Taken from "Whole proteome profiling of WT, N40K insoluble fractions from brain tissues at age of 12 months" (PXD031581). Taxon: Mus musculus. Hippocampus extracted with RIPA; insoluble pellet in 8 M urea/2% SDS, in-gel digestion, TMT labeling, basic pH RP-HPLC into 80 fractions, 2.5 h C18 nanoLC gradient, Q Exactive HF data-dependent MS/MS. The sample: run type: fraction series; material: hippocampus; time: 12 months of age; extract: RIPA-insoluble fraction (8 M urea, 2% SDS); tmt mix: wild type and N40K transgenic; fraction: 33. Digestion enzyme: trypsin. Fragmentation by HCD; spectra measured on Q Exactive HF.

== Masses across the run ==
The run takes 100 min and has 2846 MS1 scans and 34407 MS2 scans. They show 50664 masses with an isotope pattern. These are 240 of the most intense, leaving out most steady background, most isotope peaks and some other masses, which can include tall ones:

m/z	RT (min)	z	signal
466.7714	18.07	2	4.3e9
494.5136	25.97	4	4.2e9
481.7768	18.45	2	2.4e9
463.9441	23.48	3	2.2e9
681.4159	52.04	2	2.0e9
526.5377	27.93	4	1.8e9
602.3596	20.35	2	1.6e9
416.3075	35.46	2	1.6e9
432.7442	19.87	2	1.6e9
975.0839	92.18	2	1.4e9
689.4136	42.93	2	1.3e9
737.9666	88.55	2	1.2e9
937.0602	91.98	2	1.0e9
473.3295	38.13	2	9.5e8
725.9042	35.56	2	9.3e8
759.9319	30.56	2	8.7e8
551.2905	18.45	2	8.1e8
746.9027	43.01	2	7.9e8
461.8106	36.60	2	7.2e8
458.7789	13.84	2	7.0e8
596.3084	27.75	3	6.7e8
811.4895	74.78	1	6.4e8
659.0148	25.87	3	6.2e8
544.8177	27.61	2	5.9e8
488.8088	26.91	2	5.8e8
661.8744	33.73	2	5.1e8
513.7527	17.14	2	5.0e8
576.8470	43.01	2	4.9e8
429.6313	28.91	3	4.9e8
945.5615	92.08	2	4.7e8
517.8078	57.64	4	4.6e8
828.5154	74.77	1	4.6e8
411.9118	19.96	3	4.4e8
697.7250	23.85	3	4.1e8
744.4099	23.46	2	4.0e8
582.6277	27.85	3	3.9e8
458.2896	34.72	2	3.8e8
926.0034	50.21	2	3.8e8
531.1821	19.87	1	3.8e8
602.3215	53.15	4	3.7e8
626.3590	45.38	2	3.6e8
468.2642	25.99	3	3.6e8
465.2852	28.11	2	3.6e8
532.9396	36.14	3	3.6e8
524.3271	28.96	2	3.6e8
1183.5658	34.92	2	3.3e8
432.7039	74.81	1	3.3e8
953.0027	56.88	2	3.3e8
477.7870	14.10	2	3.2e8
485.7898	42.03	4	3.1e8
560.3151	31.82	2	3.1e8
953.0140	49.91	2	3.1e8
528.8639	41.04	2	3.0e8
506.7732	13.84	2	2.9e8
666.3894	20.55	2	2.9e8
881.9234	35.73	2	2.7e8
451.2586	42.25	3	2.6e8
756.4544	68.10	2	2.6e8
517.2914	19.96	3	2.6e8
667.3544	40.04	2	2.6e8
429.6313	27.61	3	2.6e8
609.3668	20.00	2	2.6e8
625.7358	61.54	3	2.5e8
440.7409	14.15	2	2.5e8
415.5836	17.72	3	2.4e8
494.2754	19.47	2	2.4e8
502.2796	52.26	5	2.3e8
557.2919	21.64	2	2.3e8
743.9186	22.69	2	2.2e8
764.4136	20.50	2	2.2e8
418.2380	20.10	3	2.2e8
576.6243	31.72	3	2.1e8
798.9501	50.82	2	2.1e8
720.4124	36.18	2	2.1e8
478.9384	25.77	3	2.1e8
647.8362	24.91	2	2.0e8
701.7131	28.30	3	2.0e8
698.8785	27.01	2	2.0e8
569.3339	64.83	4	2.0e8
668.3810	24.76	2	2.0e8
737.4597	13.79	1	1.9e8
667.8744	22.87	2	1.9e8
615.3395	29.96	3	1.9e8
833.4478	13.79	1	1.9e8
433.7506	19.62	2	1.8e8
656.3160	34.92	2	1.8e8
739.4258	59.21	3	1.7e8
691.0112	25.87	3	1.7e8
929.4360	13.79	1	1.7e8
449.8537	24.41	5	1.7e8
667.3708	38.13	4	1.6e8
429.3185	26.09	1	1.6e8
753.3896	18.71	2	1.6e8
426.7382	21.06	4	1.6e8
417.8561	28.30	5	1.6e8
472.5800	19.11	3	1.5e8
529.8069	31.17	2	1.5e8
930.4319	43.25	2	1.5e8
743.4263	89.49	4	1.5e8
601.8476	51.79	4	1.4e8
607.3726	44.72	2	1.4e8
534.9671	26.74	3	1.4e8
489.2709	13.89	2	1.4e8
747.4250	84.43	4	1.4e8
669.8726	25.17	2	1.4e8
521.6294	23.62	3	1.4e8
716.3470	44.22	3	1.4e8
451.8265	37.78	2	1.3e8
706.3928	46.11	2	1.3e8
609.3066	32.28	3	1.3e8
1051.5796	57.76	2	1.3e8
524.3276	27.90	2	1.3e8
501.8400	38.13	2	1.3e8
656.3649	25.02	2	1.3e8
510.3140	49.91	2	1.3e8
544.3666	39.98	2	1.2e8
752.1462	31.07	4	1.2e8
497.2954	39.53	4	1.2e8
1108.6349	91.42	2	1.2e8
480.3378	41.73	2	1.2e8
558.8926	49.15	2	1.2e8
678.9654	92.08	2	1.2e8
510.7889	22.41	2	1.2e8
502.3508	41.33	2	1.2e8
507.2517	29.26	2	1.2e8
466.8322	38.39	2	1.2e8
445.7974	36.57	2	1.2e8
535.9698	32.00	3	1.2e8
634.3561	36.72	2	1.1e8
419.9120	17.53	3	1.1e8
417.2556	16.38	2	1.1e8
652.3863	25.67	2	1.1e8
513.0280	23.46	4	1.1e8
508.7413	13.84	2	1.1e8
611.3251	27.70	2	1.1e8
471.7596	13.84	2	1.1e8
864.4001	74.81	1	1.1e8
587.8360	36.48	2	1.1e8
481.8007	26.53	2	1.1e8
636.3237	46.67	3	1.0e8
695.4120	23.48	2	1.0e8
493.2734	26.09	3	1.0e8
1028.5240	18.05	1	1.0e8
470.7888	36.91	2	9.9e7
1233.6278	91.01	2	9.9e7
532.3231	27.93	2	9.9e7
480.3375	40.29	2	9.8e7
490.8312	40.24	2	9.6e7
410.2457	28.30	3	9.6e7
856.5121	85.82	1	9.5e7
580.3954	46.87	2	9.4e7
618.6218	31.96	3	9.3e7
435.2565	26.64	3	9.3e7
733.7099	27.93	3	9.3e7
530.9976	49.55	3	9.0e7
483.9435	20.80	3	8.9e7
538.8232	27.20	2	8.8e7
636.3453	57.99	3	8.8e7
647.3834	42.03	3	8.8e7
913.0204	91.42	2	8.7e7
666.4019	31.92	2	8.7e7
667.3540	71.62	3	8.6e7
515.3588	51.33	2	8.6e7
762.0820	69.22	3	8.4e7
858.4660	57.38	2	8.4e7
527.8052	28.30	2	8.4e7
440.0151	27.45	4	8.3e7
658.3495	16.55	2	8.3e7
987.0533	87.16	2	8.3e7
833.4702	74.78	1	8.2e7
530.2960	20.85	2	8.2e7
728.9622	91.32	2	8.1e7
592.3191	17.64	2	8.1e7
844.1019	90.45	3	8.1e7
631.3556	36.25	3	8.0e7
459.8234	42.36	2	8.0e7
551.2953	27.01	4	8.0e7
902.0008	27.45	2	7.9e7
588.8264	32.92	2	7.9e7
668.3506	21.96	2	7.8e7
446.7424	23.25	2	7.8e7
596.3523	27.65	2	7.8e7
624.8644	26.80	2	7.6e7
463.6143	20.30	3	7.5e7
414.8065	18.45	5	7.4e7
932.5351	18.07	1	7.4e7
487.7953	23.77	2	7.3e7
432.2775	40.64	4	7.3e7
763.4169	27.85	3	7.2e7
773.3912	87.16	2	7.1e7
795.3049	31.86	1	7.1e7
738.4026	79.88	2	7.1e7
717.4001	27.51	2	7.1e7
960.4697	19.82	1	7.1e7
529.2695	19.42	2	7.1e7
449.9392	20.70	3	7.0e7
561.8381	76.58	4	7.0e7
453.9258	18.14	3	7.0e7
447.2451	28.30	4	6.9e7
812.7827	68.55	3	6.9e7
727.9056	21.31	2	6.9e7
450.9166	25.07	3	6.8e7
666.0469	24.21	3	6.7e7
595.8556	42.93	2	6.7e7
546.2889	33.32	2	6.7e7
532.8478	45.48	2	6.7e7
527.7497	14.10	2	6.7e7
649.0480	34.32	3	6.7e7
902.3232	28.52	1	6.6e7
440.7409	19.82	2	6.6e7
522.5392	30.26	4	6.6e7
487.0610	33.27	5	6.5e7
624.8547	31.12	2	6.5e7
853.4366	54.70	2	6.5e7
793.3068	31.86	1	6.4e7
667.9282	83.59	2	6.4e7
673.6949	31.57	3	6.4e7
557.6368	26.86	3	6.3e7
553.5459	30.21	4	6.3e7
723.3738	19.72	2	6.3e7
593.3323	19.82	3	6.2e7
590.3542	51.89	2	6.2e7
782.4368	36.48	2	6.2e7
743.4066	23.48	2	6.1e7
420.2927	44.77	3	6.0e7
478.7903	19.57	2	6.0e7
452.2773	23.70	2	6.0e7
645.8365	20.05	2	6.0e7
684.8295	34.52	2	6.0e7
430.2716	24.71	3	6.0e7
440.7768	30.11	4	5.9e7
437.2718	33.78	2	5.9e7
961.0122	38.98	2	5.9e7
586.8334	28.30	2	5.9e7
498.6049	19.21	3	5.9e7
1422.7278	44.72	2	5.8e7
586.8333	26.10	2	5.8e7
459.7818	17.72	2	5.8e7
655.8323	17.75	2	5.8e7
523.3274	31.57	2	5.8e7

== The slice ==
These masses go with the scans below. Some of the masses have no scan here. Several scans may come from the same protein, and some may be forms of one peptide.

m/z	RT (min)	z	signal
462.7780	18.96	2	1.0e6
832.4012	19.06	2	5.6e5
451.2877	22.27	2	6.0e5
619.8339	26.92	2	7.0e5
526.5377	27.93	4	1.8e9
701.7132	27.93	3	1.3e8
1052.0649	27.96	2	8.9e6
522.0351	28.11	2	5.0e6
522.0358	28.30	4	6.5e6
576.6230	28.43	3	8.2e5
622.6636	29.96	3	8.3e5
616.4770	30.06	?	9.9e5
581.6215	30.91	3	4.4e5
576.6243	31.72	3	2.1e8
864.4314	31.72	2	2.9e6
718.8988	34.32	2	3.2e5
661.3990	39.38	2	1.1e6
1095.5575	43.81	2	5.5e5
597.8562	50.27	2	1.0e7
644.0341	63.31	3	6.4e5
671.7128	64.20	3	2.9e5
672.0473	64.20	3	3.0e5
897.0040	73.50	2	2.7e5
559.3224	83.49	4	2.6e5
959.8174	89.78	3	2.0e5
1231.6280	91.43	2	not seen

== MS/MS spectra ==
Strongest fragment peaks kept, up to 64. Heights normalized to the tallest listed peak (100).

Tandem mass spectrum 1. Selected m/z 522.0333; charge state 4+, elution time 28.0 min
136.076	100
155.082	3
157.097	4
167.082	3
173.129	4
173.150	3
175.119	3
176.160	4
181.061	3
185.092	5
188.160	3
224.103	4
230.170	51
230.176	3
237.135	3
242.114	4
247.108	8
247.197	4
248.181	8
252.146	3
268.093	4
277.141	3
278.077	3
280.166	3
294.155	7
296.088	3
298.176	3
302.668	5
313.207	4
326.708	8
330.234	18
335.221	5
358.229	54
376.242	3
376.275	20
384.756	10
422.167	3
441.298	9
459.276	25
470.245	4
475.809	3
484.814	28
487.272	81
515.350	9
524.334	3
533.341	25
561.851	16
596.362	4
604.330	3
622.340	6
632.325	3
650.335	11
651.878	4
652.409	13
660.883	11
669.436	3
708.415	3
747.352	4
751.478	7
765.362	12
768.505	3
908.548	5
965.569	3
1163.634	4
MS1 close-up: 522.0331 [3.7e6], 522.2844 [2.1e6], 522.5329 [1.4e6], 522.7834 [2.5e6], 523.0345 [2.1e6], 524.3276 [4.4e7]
Interpreted peaks: {"y1": 376.275, "y3": 669.436, "y3^2": 335.221, "y4": 768.505, "y4^2": 384.756, "y5^2": 441.298, "y6^2": 484.814, "y7^2": 533.341, "y8^2": 561.851, "y9^2": 596.362, "y10^2": 660.883, "b1": 358.229, "b2": 487.272, "b3": 650.335, "b4": 765.362, "y2-17": 515.350, "y3-17": 652.409, "y3-17^2": 326.708, "y4-17": 751.478, "y4-17^2": 376.242, "y6-18^2": 475.809, "y7-18^2": 524.334, "y10-18^2": 651.878, "b2-17": 470.245, "b3-18": 632.325, "b4-18": 747.352, "a1": 330.234, "a2": 459.276, "a3": 622.340, "int. GP": 155.082, "int. PS-28": 157.097, "int. PS-18": 167.082, "int. PS": 185.092, "int. S[Dehydrated]GP": 224.103, "int. VH": 237.135, "int. GPS": 242.114, "int. PSI-18": 280.166, "int. PSI": 298.176, "immonium Y": 136.076, "whole tag": 230.170}
ID: [TMT6plex]-QEYDES[Dehydrated]GPSIVHRK[TMT6plex] (85%)

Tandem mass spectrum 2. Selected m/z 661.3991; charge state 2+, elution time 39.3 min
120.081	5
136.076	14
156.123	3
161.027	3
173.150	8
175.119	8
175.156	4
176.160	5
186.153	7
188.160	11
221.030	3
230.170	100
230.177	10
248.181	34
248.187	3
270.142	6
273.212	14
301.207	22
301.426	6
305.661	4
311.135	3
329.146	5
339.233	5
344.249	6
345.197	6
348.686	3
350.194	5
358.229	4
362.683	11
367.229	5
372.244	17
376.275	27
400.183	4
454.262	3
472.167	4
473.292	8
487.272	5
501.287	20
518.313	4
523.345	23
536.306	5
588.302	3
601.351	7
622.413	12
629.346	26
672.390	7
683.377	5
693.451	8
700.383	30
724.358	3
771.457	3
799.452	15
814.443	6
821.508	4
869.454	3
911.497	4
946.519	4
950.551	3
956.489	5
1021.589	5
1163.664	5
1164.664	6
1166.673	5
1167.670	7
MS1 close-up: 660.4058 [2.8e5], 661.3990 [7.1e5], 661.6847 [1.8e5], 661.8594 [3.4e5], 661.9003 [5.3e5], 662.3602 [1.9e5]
Interpreted peaks: {"y1": 376.275, "y2": 523.345, "y3": 622.413, "y4": 693.451, "y5": 821.508, "y6": 950.551, "y7": 1021.589, "b1": 301.207, "b2": 372.244, "b3": 501.287, "b4": 629.346, "b5": 700.383, "b6": 799.452, "b7": 946.519, "a1": 273.212, "a2": 344.249, "a3": 473.292, "a4": 601.351, "a5": 672.390, "a6": 771.457, "int. AEQ-18": 311.135, "int. AEQ": 329.146, "int. AEQA": 400.183, "immonium F": 120.081, "whole tag": 230.170}
ID: [TMT6plex]-AAEQAVFK[TMT6plex] (99%)

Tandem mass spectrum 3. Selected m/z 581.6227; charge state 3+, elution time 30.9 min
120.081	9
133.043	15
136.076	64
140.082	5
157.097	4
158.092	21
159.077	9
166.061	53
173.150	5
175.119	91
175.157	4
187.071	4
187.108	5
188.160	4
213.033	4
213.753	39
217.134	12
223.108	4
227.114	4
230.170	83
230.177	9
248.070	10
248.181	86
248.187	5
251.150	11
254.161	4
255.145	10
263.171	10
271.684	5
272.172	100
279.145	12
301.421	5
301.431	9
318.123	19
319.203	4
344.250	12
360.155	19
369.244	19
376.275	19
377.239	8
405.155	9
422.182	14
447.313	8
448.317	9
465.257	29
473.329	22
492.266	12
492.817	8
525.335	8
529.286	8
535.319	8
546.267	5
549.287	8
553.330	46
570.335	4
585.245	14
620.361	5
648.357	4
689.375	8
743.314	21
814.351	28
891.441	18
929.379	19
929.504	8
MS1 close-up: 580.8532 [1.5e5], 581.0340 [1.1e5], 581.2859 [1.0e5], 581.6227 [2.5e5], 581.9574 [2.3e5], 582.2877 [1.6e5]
Interpreted peaks: {"y1": 175.119, "y3": 422.182, "y4": 585.245, "y6": 743.314, "y7": 814.351, "y8": 929.379, "b6": 929.504, "b6^2": 465.257, "b8^2": 529.286, "y1-17": 158.092, "y2-17": 318.123, "y3-17": 405.155, "b3-17": 553.330, "b7-17^2": 492.266, "int. PFD": 360.155, "immonium F": 120.081, "immonium C(cam)": 133.043, "immonium Y": 136.076, "whole tag": 230.170}
ID: [TMT6plex]-RPSPFDAGTYSC[Carbamidomethyl]R (99%)

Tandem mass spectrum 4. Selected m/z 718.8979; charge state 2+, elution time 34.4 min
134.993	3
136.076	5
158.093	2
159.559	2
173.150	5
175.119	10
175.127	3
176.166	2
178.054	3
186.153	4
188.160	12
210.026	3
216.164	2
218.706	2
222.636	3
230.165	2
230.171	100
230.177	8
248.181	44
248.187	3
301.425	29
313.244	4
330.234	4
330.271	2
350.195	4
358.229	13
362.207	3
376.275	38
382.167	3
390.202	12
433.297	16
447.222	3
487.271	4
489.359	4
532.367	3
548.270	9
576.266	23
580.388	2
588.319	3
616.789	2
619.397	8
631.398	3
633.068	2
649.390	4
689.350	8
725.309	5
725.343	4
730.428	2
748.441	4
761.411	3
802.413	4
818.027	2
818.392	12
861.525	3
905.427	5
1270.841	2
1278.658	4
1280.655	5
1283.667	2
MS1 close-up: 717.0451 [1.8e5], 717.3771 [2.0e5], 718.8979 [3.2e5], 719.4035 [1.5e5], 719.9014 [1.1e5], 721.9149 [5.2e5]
Interpreted peaks: {"y1": 376.275, "y2": 433.297, "y3": 532.367, "y4": 619.397, "y5": 748.441, "y6": 861.525, "b1": 390.202, "b2": 447.222, "b3": 576.266, "b4": 689.350, "b5": 818.392, "b6": 905.427, "y5-18": 730.428, "y7-17^2": 487.271, "a1": 362.207, "a3": 548.270, "whole tag": 230.171}
ID: [TMT6plex]-C[Carbamidomethyl]GEIESVGK[TMT6plex] (99%)

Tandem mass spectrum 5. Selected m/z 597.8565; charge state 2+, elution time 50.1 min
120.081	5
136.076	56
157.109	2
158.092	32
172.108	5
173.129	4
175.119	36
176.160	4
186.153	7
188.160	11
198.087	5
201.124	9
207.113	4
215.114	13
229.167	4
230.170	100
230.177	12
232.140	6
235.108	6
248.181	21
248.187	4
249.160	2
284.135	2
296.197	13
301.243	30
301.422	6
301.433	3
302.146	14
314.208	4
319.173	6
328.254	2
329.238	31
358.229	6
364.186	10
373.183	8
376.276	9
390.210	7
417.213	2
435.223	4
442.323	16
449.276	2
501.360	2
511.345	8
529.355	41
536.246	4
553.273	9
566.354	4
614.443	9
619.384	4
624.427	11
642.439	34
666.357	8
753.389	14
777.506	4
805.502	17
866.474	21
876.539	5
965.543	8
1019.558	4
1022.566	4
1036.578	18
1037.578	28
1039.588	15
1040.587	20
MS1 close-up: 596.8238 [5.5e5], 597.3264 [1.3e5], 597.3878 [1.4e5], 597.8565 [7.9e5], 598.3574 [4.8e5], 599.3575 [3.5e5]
Interpreted peaks: {"y1": 175.119, "y2": 232.140, "y3": 319.173, "y4": 390.210, "y5": 553.273, "y6": 666.357, "y7": 753.389, "y8": 866.474, "b1": 329.238, "b2": 442.323, "b3": 529.355, "b4": 642.439, "b5": 805.502, "b6": 876.539, "y1-18": 157.109, "y1-17": 158.092, "y2-17": 215.114, "y3-17": 302.146, "y4-17": 373.183, "y5-17": 536.246, "b3-18": 511.345, "b4-18": 624.427, "a1": 301.243, "a3": 501.360, "a4": 614.443, "a5": 777.506, "int. LS-28": 173.129, "int. LS": 201.124, "int. YA-28": 207.113, "int. YA": 235.108, "int. LSL-18": 296.197, "int. LSL": 314.208, "int. SLY": 364.186, "int. SLYA": 435.223, "immonium Y": 136.076, "whole tag": 230.170}
ID: [TMT6plex]-VLSLYASGR (99%)

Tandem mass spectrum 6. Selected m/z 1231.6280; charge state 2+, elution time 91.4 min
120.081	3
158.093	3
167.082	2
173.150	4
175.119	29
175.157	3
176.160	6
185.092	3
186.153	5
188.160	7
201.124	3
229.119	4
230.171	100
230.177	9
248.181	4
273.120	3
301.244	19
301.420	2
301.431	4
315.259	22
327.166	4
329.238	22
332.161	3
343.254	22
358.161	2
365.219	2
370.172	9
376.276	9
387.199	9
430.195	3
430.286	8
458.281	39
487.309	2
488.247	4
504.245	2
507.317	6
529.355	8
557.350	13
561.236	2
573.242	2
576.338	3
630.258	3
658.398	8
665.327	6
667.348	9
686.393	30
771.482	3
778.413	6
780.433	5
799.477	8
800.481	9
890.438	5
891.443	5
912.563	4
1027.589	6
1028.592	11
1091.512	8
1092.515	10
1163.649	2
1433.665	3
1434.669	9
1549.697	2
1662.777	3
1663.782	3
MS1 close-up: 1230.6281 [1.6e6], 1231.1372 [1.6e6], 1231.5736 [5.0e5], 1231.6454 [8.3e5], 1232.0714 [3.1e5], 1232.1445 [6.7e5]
Interpreted peaks: {"y1": 175.119, "y3": 387.199, "y4": 488.247, "y8": 890.438, "y10": 1091.512, "y15": 1662.777, "b1": 329.238, "b2": 458.281, "b3": 557.350, "b4": 686.393, "b5": 799.477, "b6": 912.563, "b7": 1027.589, "y1-17": 158.093, "y2-17": 273.120, "y3-17": 370.172, "a1": 301.244, "a2": 430.286, "a3": 529.355, "a4": 658.398, "a5": 771.482, "int. SP-18": 167.082, "int. SP": 185.092, "int. EV-28": 201.124, "int. EV": 229.119, "int. PSF": 332.161, "int. EVE": 358.161, "int. PSFAT": 504.245, "immonium F": 120.081, "whole tag": 230.171, "b5 iso1": 800.481, "y8 iso1": 891.443, "b7 iso1": 1028.592, "y10 iso1": 1092.515, "y15 iso1": 1663.782}
ID: [TMT6plex]-VEVEILDLN[Deamidated]DNSPSFATPDR isolated at M+1 (40%) / [TMT6plex]-VEVEILDLNDNSPSFATPDR isolated at M+2 (40%) / [TMT6plex]-VEVEILDLNDN[Deamidated]SPSFATPDR isolated at M+1 (5%)
Deamidation and a 13C precursor both add about 1 Da.

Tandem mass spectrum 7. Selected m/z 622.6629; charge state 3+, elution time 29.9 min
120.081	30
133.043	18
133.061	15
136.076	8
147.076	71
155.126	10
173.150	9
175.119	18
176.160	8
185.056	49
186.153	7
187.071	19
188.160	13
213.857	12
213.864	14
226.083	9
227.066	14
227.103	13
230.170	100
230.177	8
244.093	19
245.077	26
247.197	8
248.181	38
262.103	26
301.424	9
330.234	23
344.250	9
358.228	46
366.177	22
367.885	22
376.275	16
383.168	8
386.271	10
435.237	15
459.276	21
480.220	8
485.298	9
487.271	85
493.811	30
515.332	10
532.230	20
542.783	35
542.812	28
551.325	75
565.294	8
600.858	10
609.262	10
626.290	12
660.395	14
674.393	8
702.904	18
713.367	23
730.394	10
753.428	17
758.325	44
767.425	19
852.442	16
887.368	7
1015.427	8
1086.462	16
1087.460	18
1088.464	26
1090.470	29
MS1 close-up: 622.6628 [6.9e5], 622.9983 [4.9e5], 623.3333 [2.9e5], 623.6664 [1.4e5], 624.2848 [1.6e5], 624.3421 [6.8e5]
Interpreted peaks: {"y1": 147.076, "y2": 262.103, "b1": 386.271, "b4^2": 493.811, "b5^2": 551.325, "b6^2": 600.858, "b7^2": 674.393, "b8^2": 702.904, "b9^2": 767.425, "y2-18": 244.093, "y2-17": 245.077, "b4-17^2": 485.298, "b5-17^2": 542.812, "immonium F": 120.081, "whole tag": 230.170}
ID: [TMT6plex]-RK[TMT6plex]QN[Deamidated]DVFGEADQ (65%) / [TMT6plex]-RK[TMT6plex]Q[Deamidated]NDVFGEADQ (35%)
Localization is not certain.

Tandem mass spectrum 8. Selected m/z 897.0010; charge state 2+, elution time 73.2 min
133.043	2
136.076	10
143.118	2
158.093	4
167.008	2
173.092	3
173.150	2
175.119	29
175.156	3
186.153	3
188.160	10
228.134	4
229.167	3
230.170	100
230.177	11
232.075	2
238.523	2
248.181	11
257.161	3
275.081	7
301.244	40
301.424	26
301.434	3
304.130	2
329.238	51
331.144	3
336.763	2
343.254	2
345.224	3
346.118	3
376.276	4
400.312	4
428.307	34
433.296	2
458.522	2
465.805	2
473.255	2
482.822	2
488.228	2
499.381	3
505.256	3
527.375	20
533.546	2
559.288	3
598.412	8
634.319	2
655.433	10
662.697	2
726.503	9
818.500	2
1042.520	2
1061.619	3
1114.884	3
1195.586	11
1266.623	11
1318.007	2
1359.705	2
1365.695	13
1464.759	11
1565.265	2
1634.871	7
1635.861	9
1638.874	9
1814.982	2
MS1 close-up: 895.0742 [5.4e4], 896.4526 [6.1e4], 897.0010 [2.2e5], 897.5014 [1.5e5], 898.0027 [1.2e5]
Interpreted peaks: {"y1": 175.119, "y3": 345.224, "y4": 505.256, "y11": 1195.586, "y12": 1266.623, "y13": 1365.695, "y14": 1464.759, "b1": 329.238, "b2": 428.307, "b3": 527.375, "b4": 598.412, "b5": 655.433, "b6": 818.500, "b9": 1061.619, "y1-17": 158.093, "y2-17": 257.161, "y4-17": 488.228, "a1": 301.244, "a2": 400.312, "a3": 499.381, "int. TA": 173.092, "int. LN": 228.134, "int. C[Carbamidomethyl]A": 232.075, "int. NC[Carbamidomethyl]": 275.081, "int. C[Carbamidomethyl]AV": 331.144, "int. NC[Carbamidomethyl]A": 346.118, "immonium C(cam)": 133.043, "immonium Y": 136.076, "whole tag": 230.170}
ID: [TMT6plex]-VVVAGYTAALNC[Carbamidomethyl]AVR (99%)

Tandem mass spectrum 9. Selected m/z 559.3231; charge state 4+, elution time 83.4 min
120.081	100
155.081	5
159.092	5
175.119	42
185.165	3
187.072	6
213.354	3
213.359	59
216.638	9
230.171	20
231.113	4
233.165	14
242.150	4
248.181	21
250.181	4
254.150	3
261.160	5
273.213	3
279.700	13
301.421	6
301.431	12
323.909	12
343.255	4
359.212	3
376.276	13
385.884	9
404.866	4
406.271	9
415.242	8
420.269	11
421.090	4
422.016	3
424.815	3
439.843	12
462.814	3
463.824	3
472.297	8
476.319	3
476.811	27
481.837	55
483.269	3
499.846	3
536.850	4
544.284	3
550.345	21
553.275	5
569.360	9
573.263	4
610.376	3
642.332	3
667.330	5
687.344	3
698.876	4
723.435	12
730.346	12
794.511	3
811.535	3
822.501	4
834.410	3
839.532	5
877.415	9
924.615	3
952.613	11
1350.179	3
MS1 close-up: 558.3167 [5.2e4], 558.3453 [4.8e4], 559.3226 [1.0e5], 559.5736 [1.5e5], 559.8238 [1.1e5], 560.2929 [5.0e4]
Interpreted peaks: {"y1": 175.119, "y3^2": 216.638, "b1": 343.255, "b2^2": 250.181, "b6": 839.532, "b6^2": 420.269, "b7": 952.613, "b7^2": 476.811, "b8^2": 550.345, "y3-17": 415.242, "y4-17": 544.284, "y6-17": 730.346, "y7-17": 877.415, "b3-17": 569.360, "b5-17": 723.435, "b6-17": 822.501, "a6": 811.535, "a7": 924.615, "int. PG": 155.081, "int. GE": 187.072, "int. LF-28": 233.165, "int. LQ": 242.150, "int. PGV": 254.150, "int. LF": 261.160, "immonium F": 120.081, "whole tag": 230.171}
ID: [TMT6plex]-LRSPGVLFLQFGEETRR (90%)

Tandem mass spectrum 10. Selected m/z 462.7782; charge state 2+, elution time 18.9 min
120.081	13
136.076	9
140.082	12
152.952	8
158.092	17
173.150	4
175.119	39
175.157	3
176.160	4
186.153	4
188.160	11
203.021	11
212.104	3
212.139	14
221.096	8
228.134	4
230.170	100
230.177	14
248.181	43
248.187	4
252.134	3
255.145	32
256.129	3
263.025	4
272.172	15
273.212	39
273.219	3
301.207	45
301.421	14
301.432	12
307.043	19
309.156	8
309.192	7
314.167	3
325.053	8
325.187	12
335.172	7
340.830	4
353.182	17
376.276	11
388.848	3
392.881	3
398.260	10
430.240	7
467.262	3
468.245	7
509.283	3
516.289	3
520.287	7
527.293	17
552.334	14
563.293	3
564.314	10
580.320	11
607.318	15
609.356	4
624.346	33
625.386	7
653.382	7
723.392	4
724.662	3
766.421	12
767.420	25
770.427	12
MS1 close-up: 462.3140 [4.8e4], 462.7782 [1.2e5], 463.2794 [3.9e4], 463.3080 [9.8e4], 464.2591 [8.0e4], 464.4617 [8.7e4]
Interpreted peaks: {"y1": 175.119, "y2": 272.172, "y4": 430.240, "y5": 527.293, "y6": 624.346, "b1": 301.207, "b2": 398.260, "b4": 552.334, "b5": 653.382, "y1-17": 158.092, "y2-17": 255.145, "y5-18": 509.283, "y6-17": 607.318, "a1": 273.212, "a5": 625.386, "int. PPG": 252.134, "int. PGT": 256.129, "int. PPGT": 353.182, "whole tag": 230.170}
ID: [TMT6plex]-APPGTPR (99%)

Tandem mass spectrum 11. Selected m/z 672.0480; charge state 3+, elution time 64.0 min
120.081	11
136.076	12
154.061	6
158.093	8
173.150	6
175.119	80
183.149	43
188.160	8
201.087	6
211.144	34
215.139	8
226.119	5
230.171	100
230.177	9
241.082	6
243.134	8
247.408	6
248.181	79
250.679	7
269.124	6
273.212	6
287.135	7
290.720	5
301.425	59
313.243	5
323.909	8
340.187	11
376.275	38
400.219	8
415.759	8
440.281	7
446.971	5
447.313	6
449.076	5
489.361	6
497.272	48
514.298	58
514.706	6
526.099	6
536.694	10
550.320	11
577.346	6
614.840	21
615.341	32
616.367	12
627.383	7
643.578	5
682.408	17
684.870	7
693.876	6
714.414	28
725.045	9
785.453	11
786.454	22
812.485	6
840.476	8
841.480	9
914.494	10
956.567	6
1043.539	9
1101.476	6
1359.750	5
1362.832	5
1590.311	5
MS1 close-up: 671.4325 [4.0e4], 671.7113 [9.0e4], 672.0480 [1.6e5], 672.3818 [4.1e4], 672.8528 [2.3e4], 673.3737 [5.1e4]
Interpreted peaks: {"y1": 175.119, "y4": 514.298, "y5": 627.383, "y6": 714.414, "y7": 785.453, "y8": 914.494, "y9": 1043.539, "b8^2": 550.320, "b9^2": 614.840, "b11^2": 693.876, "y1-17": 158.093, "y2-17": 287.135, "y3-17": 400.219, "y4-17": 497.272, "b2-17": 440.281, "b4-17": 682.408, "b6-17": 840.476, "b11-18^2": 684.870, "a1": 273.212, "int. PLE": 340.187, "whole tag": 230.171, "b9^2 iso1": 615.341, "y7 iso1": 786.454, "b6-17 iso1": 841.480}
ID: [TMT6plex]-ARLEGTLEEASLPLER isolated at M+1 (90%)

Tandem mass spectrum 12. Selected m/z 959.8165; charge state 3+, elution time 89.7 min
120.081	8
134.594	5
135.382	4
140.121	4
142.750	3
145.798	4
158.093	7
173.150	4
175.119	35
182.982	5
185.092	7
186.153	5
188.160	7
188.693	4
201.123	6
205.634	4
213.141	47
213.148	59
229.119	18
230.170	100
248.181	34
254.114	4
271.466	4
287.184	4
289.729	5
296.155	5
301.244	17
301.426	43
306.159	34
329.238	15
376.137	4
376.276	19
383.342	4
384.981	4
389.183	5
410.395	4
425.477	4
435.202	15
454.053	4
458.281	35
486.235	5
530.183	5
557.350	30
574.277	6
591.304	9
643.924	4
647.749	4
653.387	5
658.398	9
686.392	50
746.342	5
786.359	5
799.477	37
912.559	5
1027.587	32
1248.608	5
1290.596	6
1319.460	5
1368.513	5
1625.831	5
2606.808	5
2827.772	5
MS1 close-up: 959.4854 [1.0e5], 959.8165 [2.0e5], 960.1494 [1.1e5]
Interpreted peaks: {"y1": 175.119, "y2": 306.159, "y3": 435.202, "y4": 591.304, "y4^2": 296.155, "b1": 329.238, "b2": 458.281, "b3": 557.350, "b4": 686.392, "b5": 799.477, "b6": 912.559, "b7": 1027.587, "y1-17": 158.093, "y4-17": 574.277, "y6-17": 786.359, "a1": 301.244, "a4": 658.398, "int. SP": 185.092, "int. EV-28": 201.123, "int. EV": 229.119, "immonium F": 120.081, "whole tag": 230.170}
ID: [TMT6plex]-VEVEILDLNDNSPSFATPDREMR isolated at M+1 (90%)

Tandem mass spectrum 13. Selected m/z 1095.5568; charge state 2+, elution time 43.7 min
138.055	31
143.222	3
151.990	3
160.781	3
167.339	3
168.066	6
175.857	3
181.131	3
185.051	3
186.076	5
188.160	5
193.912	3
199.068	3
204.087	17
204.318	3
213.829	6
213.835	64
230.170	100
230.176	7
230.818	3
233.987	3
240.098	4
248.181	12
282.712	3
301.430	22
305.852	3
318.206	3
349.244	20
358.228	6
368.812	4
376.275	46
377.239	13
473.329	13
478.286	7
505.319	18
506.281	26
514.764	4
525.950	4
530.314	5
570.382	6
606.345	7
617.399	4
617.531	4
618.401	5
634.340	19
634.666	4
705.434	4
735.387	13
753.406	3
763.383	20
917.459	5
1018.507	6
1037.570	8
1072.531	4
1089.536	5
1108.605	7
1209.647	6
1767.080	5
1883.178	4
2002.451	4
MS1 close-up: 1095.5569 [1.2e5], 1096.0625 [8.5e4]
Interpreted peaks: {"y1": 376.275, "y2": 505.319, "y3": 618.401, "y4": 705.434, "y8": 1037.570, "y9": 1108.605, "y10": 1209.647, "b1": 377.239, "b2": 506.281, "b3": 634.340, "b4": 763.383, "b6-64": 917.459, "b7-64": 1018.507, "b8-64": 1089.536, "a1": 349.244, "a2": 478.286, "a3": 606.345, "a4": 735.387, "whole tag": 230.170}
ID: [TMT6plex]-FEQEM[Oxidation]ATAASSSSLEK[TMT6plex] (99%)

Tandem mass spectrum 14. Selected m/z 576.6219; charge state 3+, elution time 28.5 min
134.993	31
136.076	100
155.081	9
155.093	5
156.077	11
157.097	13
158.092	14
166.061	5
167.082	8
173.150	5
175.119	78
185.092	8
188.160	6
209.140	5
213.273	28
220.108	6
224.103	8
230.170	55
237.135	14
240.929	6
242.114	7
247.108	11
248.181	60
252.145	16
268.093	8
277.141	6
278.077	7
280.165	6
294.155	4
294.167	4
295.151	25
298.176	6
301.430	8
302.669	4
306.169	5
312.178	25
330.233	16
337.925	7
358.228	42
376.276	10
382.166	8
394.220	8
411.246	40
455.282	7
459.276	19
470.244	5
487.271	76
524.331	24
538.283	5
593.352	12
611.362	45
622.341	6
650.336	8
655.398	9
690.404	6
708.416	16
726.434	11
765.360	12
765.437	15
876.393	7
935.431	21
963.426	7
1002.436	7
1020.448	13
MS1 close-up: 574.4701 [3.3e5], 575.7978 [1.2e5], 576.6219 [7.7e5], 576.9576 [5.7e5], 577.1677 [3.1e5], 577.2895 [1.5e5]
Relative to scan 1, the neutral mass is about 357.26 Da lighter. The peaks in common include scan 1's b1, b2, b3 and b4. Shifted by that mass: scan 1's y3 to 312.178 (y2 here), y4 to 411.246 (y3 here).
Interpreted peaks: {"y1": 175.119, "y2": 312.178, "y3": 411.246, "y4": 524.331, "y5": 611.362, "y6": 708.416, "y7": 765.437, "b1": 358.228, "b2": 487.271, "b3": 650.336, "b4": 765.360, "b5": 876.393, "b6": 963.426, "b7": 1020.448, "y1-17": 158.092, "y2-18": 294.167, "y2-17": 295.151, "y3-17": 394.220, "y5-18": 593.352, "y6-18": 690.404, "b2-17": 470.244, "b7-18": 1002.436, "a1": 330.233, "a2": 459.276, "a3": 622.341, "a6": 935.431, "int. GP": 155.081, "int. PS-28": 157.097, "int. PS-18": 167.082, "int. PS": 185.092, "int. VH-28": 209.140, "int. SGP-18": 224.103, "int. VH": 237.135, "int. SGP": 242.114, "int. PSI-18": 280.165, "int. PSI": 298.176, "immonium Y": 136.076, "whole tag": 230.170}
ID: [TMT6plex]-QEYDE[Dehydrated]SGPSIVHR (60%) / [TMT6plex]-QEYDES[Dehydrated]GPSIVHR (20%) / [TMT6plex]-QEYD[Dehydrated]ESGPSIVHR (5%)
Localization is not certain.

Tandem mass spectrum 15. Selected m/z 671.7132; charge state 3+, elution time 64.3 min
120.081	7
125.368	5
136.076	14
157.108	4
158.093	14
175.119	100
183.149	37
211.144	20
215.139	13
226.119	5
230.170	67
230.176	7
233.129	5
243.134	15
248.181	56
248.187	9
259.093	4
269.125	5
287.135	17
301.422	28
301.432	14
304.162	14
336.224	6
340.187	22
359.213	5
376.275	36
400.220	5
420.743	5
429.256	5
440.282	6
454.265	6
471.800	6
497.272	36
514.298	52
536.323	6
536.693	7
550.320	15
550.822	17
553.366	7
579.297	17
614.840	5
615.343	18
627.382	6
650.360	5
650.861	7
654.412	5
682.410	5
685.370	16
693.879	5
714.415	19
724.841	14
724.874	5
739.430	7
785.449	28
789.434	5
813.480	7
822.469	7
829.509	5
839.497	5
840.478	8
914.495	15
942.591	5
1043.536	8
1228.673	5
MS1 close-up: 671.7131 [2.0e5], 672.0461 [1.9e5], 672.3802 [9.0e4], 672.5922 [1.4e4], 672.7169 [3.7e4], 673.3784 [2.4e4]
Interpreted peaks: {"y1": 175.119, "y2": 304.162, "y4": 514.298, "y5": 627.382, "y6": 714.415, "y7": 785.449, "y8": 914.495, "y9": 1043.536, "b6^2": 429.256, "b8^2": 550.320, "b9": 1228.673, "b9^2": 614.840, "b10^2": 650.360, "b11^2": 693.879, "y1-18": 157.108, "y1-17": 158.093, "y2-17": 287.135, "y3-17": 400.220, "y4-17": 497.272, "b2-17": 440.282, "b3-17": 553.366, "b4-17": 682.410, "b5-17": 739.430, "b6-18": 839.497, "b6-17": 840.478, "b6-17^2": 420.743, "int. LP-28": 183.149, "int. LP": 211.144, "int. TL": 215.139, "int. LE": 243.134, "int. EE": 259.093, "int. PLE": 340.187, "whole tag": 230.170, "b8^2 iso1": 550.822, "b10^2 iso1": 650.861}
ID: [TMT6plex]-ARLEGTLEEASLPLER (99%)

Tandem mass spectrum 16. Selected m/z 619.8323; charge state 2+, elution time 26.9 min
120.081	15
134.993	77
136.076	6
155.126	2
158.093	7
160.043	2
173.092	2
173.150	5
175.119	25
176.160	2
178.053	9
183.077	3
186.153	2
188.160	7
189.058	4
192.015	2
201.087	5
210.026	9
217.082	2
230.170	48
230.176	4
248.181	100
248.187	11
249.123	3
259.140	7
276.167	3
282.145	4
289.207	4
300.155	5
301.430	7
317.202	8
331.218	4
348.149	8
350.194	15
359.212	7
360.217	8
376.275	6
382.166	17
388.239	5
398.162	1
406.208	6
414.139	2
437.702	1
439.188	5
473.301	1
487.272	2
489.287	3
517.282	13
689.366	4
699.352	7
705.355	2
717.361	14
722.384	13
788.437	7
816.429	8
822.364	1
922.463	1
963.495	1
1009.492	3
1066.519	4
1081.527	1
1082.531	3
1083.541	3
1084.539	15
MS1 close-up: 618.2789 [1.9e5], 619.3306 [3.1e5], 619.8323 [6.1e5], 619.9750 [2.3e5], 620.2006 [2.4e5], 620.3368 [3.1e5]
Interpreted peaks: {"y1": 175.119, "y2": 276.167, "y6": 722.384, "y8": 922.463, "b1": 317.202, "b2": 388.239, "b3": 517.282, "b5": 717.361, "b6": 816.429, "b7": 963.495, "y1-17": 158.093, "y2-17": 259.140, "y3-17": 406.208, "y6-17": 705.355, "b5-18": 699.352, "a1": 289.207, "a3": 489.287, "a5": 689.366, "a6": 788.437, "int. P[Oxidation]SV-18": 282.145, "int. P[Oxidation]SV": 300.155, "immonium F": 120.081, "whole tag": 230.170}
ID: [TMT6plex]-SAEP[Oxidation]SVFTR (75%)

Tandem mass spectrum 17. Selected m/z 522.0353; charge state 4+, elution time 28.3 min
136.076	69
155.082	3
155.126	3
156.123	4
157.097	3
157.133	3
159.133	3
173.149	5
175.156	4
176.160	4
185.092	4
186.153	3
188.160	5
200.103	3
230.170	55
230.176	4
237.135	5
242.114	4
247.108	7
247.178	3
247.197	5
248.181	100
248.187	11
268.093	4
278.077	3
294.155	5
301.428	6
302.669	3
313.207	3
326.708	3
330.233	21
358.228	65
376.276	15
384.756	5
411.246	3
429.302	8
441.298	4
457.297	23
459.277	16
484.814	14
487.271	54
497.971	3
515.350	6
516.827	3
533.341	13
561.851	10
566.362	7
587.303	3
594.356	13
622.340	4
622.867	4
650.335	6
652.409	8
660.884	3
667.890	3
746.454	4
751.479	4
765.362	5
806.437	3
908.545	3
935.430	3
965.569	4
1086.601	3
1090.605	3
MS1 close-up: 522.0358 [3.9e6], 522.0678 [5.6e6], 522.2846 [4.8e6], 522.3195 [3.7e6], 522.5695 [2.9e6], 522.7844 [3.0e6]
Same precursor as scan 1 and at about the same time. The peaks in common include scan 1's b4, y1, y4^2, y5^2, y6^2, y7^2, y8^2 and y10^2.
Interpreted peaks: {"y1": 376.276, "y4^2": 384.756, "y5^2": 441.298, "y6^2": 484.814, "y7^2": 533.341, "y8^2": 561.851, "y10^2": 660.884, "b1": 358.228, "b2": 487.271, "b3": 650.335, "b4": 765.362, "y2-17": 515.350, "y3-17": 652.409, "y3-17^2": 326.708, "y4-17": 751.479, "a1": 330.233, "a2": 459.277, "a3": 622.340, "int. GP": 155.082, "int. PS-28": 157.097, "int. PS": 185.092, "int. VH": 237.135, "int. GPS": 242.114, "immonium Y": 136.076, "whole tag": 230.170}
ID: [TMT6plex]-QEYDES[Dehydrated]GPSIVHRK[TMT6plex] (60%) / [TMT6plex]-QEYDE[Dehydrated]SGPSIVHRK[TMT6plex] (30%)
Localization is not certain.

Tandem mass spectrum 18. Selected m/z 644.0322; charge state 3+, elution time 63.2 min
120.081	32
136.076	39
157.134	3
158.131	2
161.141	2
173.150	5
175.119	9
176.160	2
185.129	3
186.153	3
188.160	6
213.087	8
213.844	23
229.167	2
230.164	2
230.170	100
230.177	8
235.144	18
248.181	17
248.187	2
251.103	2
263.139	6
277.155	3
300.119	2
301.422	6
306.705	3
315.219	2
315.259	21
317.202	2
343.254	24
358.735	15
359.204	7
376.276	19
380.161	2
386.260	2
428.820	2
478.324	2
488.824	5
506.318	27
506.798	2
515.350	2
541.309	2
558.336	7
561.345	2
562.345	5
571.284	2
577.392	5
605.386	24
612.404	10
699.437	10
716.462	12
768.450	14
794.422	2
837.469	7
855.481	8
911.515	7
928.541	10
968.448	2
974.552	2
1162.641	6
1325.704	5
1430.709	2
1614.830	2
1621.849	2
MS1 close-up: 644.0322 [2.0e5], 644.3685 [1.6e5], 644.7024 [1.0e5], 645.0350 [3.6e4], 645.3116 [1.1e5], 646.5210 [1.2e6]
Interpreted peaks: {"y1": 376.276, "y3^2": 315.219, "y4": 716.462, "y4^2": 358.735, "y6": 928.541, "y8": 1162.641, "y9": 1325.704, "y11^2": 794.422, "b1": 343.254, "b2": 506.318, "b3": 605.386, "b4": 768.450, "b5": 855.481, "y2-17": 515.350, "y3-17": 612.404, "y3-17^2": 306.705, "y4-17": 699.437, "y6-17": 911.515, "b5-18": 837.469, "a1": 315.259, "a2": 478.324, "a3": 577.392, "int. PD": 213.087, "int. YV-28": 235.144, "int. YS": 251.103, "int. YV": 263.139, "int. PDS": 300.119, "immonium F": 120.081, "immonium Y": 136.076, "whole tag": 230.170}
ID: [TMT6plex]-IYVYSFPDSPRK[TMT6plex] (99%)

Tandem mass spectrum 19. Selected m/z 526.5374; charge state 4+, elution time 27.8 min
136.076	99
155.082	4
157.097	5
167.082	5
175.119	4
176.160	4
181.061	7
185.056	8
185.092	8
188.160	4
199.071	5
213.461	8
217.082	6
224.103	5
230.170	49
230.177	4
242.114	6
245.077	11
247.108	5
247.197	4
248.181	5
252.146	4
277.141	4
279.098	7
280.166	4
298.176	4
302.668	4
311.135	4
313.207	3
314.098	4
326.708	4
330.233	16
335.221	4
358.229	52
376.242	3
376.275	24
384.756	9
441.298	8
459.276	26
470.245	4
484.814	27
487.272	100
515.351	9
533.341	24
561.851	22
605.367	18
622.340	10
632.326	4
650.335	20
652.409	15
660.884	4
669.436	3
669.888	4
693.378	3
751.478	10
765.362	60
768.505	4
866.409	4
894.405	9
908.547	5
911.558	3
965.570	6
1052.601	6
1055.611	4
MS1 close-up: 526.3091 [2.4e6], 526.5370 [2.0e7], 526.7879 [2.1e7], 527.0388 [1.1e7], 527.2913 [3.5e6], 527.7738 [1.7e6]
Compared with scan 1, the neutral mass is about 18.02 Da heavier. Shared peaks include that scan's y3, y3^2, y4, y4^2, y5^2, y6^2, y7^2 and y8^2. Moved by the same mass, divided by the ion's charge: scan 1's y9^2 to 605.367, y10^2 to 669.888.
Interpreted peaks: {"y1": 376.275, "y3": 669.436, "y3^2": 335.221, "y4": 768.505, "y4^2": 384.756, "y5^2": 441.298, "y6^2": 484.814, "y7^2": 533.341, "y8^2": 561.851, "y9^2": 605.367, "y10^2": 669.888, "b1": 358.229, "b2": 487.272, "b3": 650.335, "b4": 765.362, "b5": 894.405, "y2-17": 515.351, "y3-17": 652.409, "y3-17^2": 326.708, "y4-17": 751.478, "y4-17^2": 376.242, "y10-18^2": 660.884, "b2-17": 470.245, "b3-18": 632.326, "a1": 330.233, "a2": 459.276, "a3": 622.340, "a5": 866.409, "int. GP": 155.082, "int. PS-28": 157.097, "int. PS-18": 167.082, "int. PS": 185.092, "int. ES-18": 199.071, "int. ES": 217.082, "int. SGP-18": 224.103, "int. SGP": 242.114, "int. DE": 245.077, "int. YD": 279.098, "int. PSI-18": 280.166, "int. PSI": 298.176, "immonium Y": 136.076, "whole tag": 230.170}
ID: [TMT6plex]-QEYDESGPSIVHRK[TMT6plex] (99%)

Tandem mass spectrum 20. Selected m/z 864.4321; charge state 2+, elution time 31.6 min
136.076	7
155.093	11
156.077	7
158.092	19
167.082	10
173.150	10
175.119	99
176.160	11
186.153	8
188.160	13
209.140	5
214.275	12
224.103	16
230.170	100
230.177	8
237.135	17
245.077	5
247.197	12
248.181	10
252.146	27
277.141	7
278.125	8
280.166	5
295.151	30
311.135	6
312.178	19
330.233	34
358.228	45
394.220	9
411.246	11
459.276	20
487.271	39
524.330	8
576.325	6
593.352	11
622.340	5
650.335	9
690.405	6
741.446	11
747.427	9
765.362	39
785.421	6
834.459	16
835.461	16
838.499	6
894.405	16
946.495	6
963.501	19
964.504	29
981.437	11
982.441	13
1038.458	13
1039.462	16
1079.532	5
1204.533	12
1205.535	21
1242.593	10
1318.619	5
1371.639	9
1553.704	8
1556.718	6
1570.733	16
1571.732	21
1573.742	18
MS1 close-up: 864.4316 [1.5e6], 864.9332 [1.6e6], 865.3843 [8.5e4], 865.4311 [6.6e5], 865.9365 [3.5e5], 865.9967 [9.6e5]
Relative to scan 1, this peptide measures about 357.25 Da lighter. Shared peaks include scan 1's b1, b2, b3 and b4. Shifted by that mass: that scan's y3 to 312.178 (y2 here), y4 to 411.246 (y3 here).
Interpreted peaks: {"y1": 175.119, "y2": 312.178, "y3": 411.246, "y4": 524.330, "y5": 593.352, "y6": 690.405, "y7": 747.427, "y8": 834.459, "y9": 963.501, "b1": 358.228, "b2": 487.271, "b3": 650.335, "b4": 765.362, "b5": 894.405, "b6": 981.437, "b7": 1038.458, "b9": 1204.533, "y1-17": 158.092, "y2-17": 295.151, "y3-17": 394.220, "y5-17": 576.325, "a1": 330.233, "a2": 459.276, "a3": 622.340, "int. PS[Dehydrated]": 167.082, "int. VH-28": 209.140, "int. GPS[Dehydrated]": 224.103, "int. VH": 237.135, "int. DE": 245.077, "int. PS[Dehydrated]I": 280.166, "int. SGPS[Dehydrated]": 311.135, "immonium Y": 136.076, "whole tag": 230.170, "y8 iso1": 835.461, "b6 iso1": 982.441, "b7 iso1": 1039.462}
ID: [TMT6plex]-QEYDESGPS[Dehydrated]IVHR (90%)

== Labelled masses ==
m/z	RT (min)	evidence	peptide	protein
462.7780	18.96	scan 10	[TMT6plex]-APPGTPR	Rai1 (or a close relative)
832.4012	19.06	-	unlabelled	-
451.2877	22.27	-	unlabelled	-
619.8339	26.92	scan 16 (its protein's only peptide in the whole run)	[TMT6plex]-SAEP[Oxidation]SVFTR (uncertain)	Gria4, if the peptide is right (rests on one peptide)
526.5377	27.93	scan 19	[TMT6plex]-QEYDESGPSIVHRK[TMT6plex]	Actb (or a close relative)
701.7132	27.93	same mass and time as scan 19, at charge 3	[TMT6plex]-QEYDESGPSIVHRK[TMT6plex]	Actb (or a close relative)
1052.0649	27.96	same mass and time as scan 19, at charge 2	[TMT6plex]-QEYDESGPSIVHRK[TMT6plex]	Actb (or a close relative)
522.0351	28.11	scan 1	[TMT6plex]-QEYDES[Dehydrated]GPSIVHRK[TMT6plex]	Actb (or a close relative)
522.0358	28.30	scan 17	[TMT6plex]-QEYDES[Dehydrated]GPSIVHRK[TMT6plex] (site uncertain)	Actb (or a close relative)
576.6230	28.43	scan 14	[TMT6plex]-QEYDE[Dehydrated]SGPSIVHR (site uncertain)	Actb (or a close relative)
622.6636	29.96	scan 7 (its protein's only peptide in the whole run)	[TMT6plex]-RK[TMT6plex]QN[Deamidated]DVFGEADQ (site uncertain)	Gdi1 (rests on one peptide)
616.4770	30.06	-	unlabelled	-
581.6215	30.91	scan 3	[TMT6plex]-RPSPFDAGTYSC[Carbamidomethyl]R	Mybpc2
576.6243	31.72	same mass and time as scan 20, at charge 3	[TMT6plex]-QEYDESGPS[Dehydrated]IVHR	Actb (or a close relative)
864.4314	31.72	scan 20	[TMT6plex]-QEYDESGPS[Dehydrated]IVHR	Actb (or a close relative)
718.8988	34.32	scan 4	[TMT6plex]-C[Carbamidomethyl]GEIESVGK[TMT6plex]	Ipo13
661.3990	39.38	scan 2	[TMT6plex]-AAEQAVFK[TMT6plex]	Mybpc2
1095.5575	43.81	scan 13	[TMT6plex]-FEQEM[Oxidation]ATAASSSSLEK[TMT6plex]	Actb (or a close relative)
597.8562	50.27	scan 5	[TMT6plex]-VLSLYASGR	Actb (or a close relative)
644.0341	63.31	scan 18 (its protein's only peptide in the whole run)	[TMT6plex]-IYVYSFPDSPRK[TMT6plex]	Wdr45 (rests on one peptide)
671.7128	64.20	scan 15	[TMT6plex]-ARLEGTLEEASLPLER	Rai1
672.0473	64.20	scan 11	[TMT6plex]-ARLEGTLEEASLPLER isolated at M+1	Rai1
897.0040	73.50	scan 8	[TMT6plex]-VVVAGYTAALNC[Carbamidomethyl]AVR	Mybpc2
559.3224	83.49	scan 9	[TMT6plex]-LRSPGVLFLQFGEETRR	Srcin1
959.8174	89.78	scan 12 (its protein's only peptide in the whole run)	[TMT6plex]-VEVEILDLNDNSPSFATPDREMR isolated at M+1	Pcdhgc5 (rests on one peptide)
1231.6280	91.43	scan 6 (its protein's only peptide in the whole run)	[TMT6plex]-VEVEILDLN[Deamidated]DNSPSFATPDR isolated at M+1 (uncertain)	Pcdhgc5 (rests on one peptide)

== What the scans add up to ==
- Scans 1, 5, 13, 14, 17, 19 and 20: 4 peptides of Actin, cytoplasmic 1 (Actb, P60710). These scans cover residues 139-147, 223-238 and 360-373 of its 375 residues. Each could also come from a close relative.
- Scans 2, 3 and 8: 3 peptides of Myosin-binding protein C, fast-type (Mybpc2, Q5XKE0). These scans cover residues 447-454, 1053-1067 and 1104-1116 of its 1136 residues.
- Scans 6 and 12: 2 peptides of Protocadherin gamma-C5 (Pcdhgc5, Q91XW9). These scans cover residues 119-141 of its 944 residues.
- Scans 10, 11 and 15: 2 peptides of Retinoic acid-induced protein 1 (Rai1, Q61818). These scans cover residues 1325-1331 and 1691-1706 of its 1889 residues. 1 of the peptides could also come from a close relative.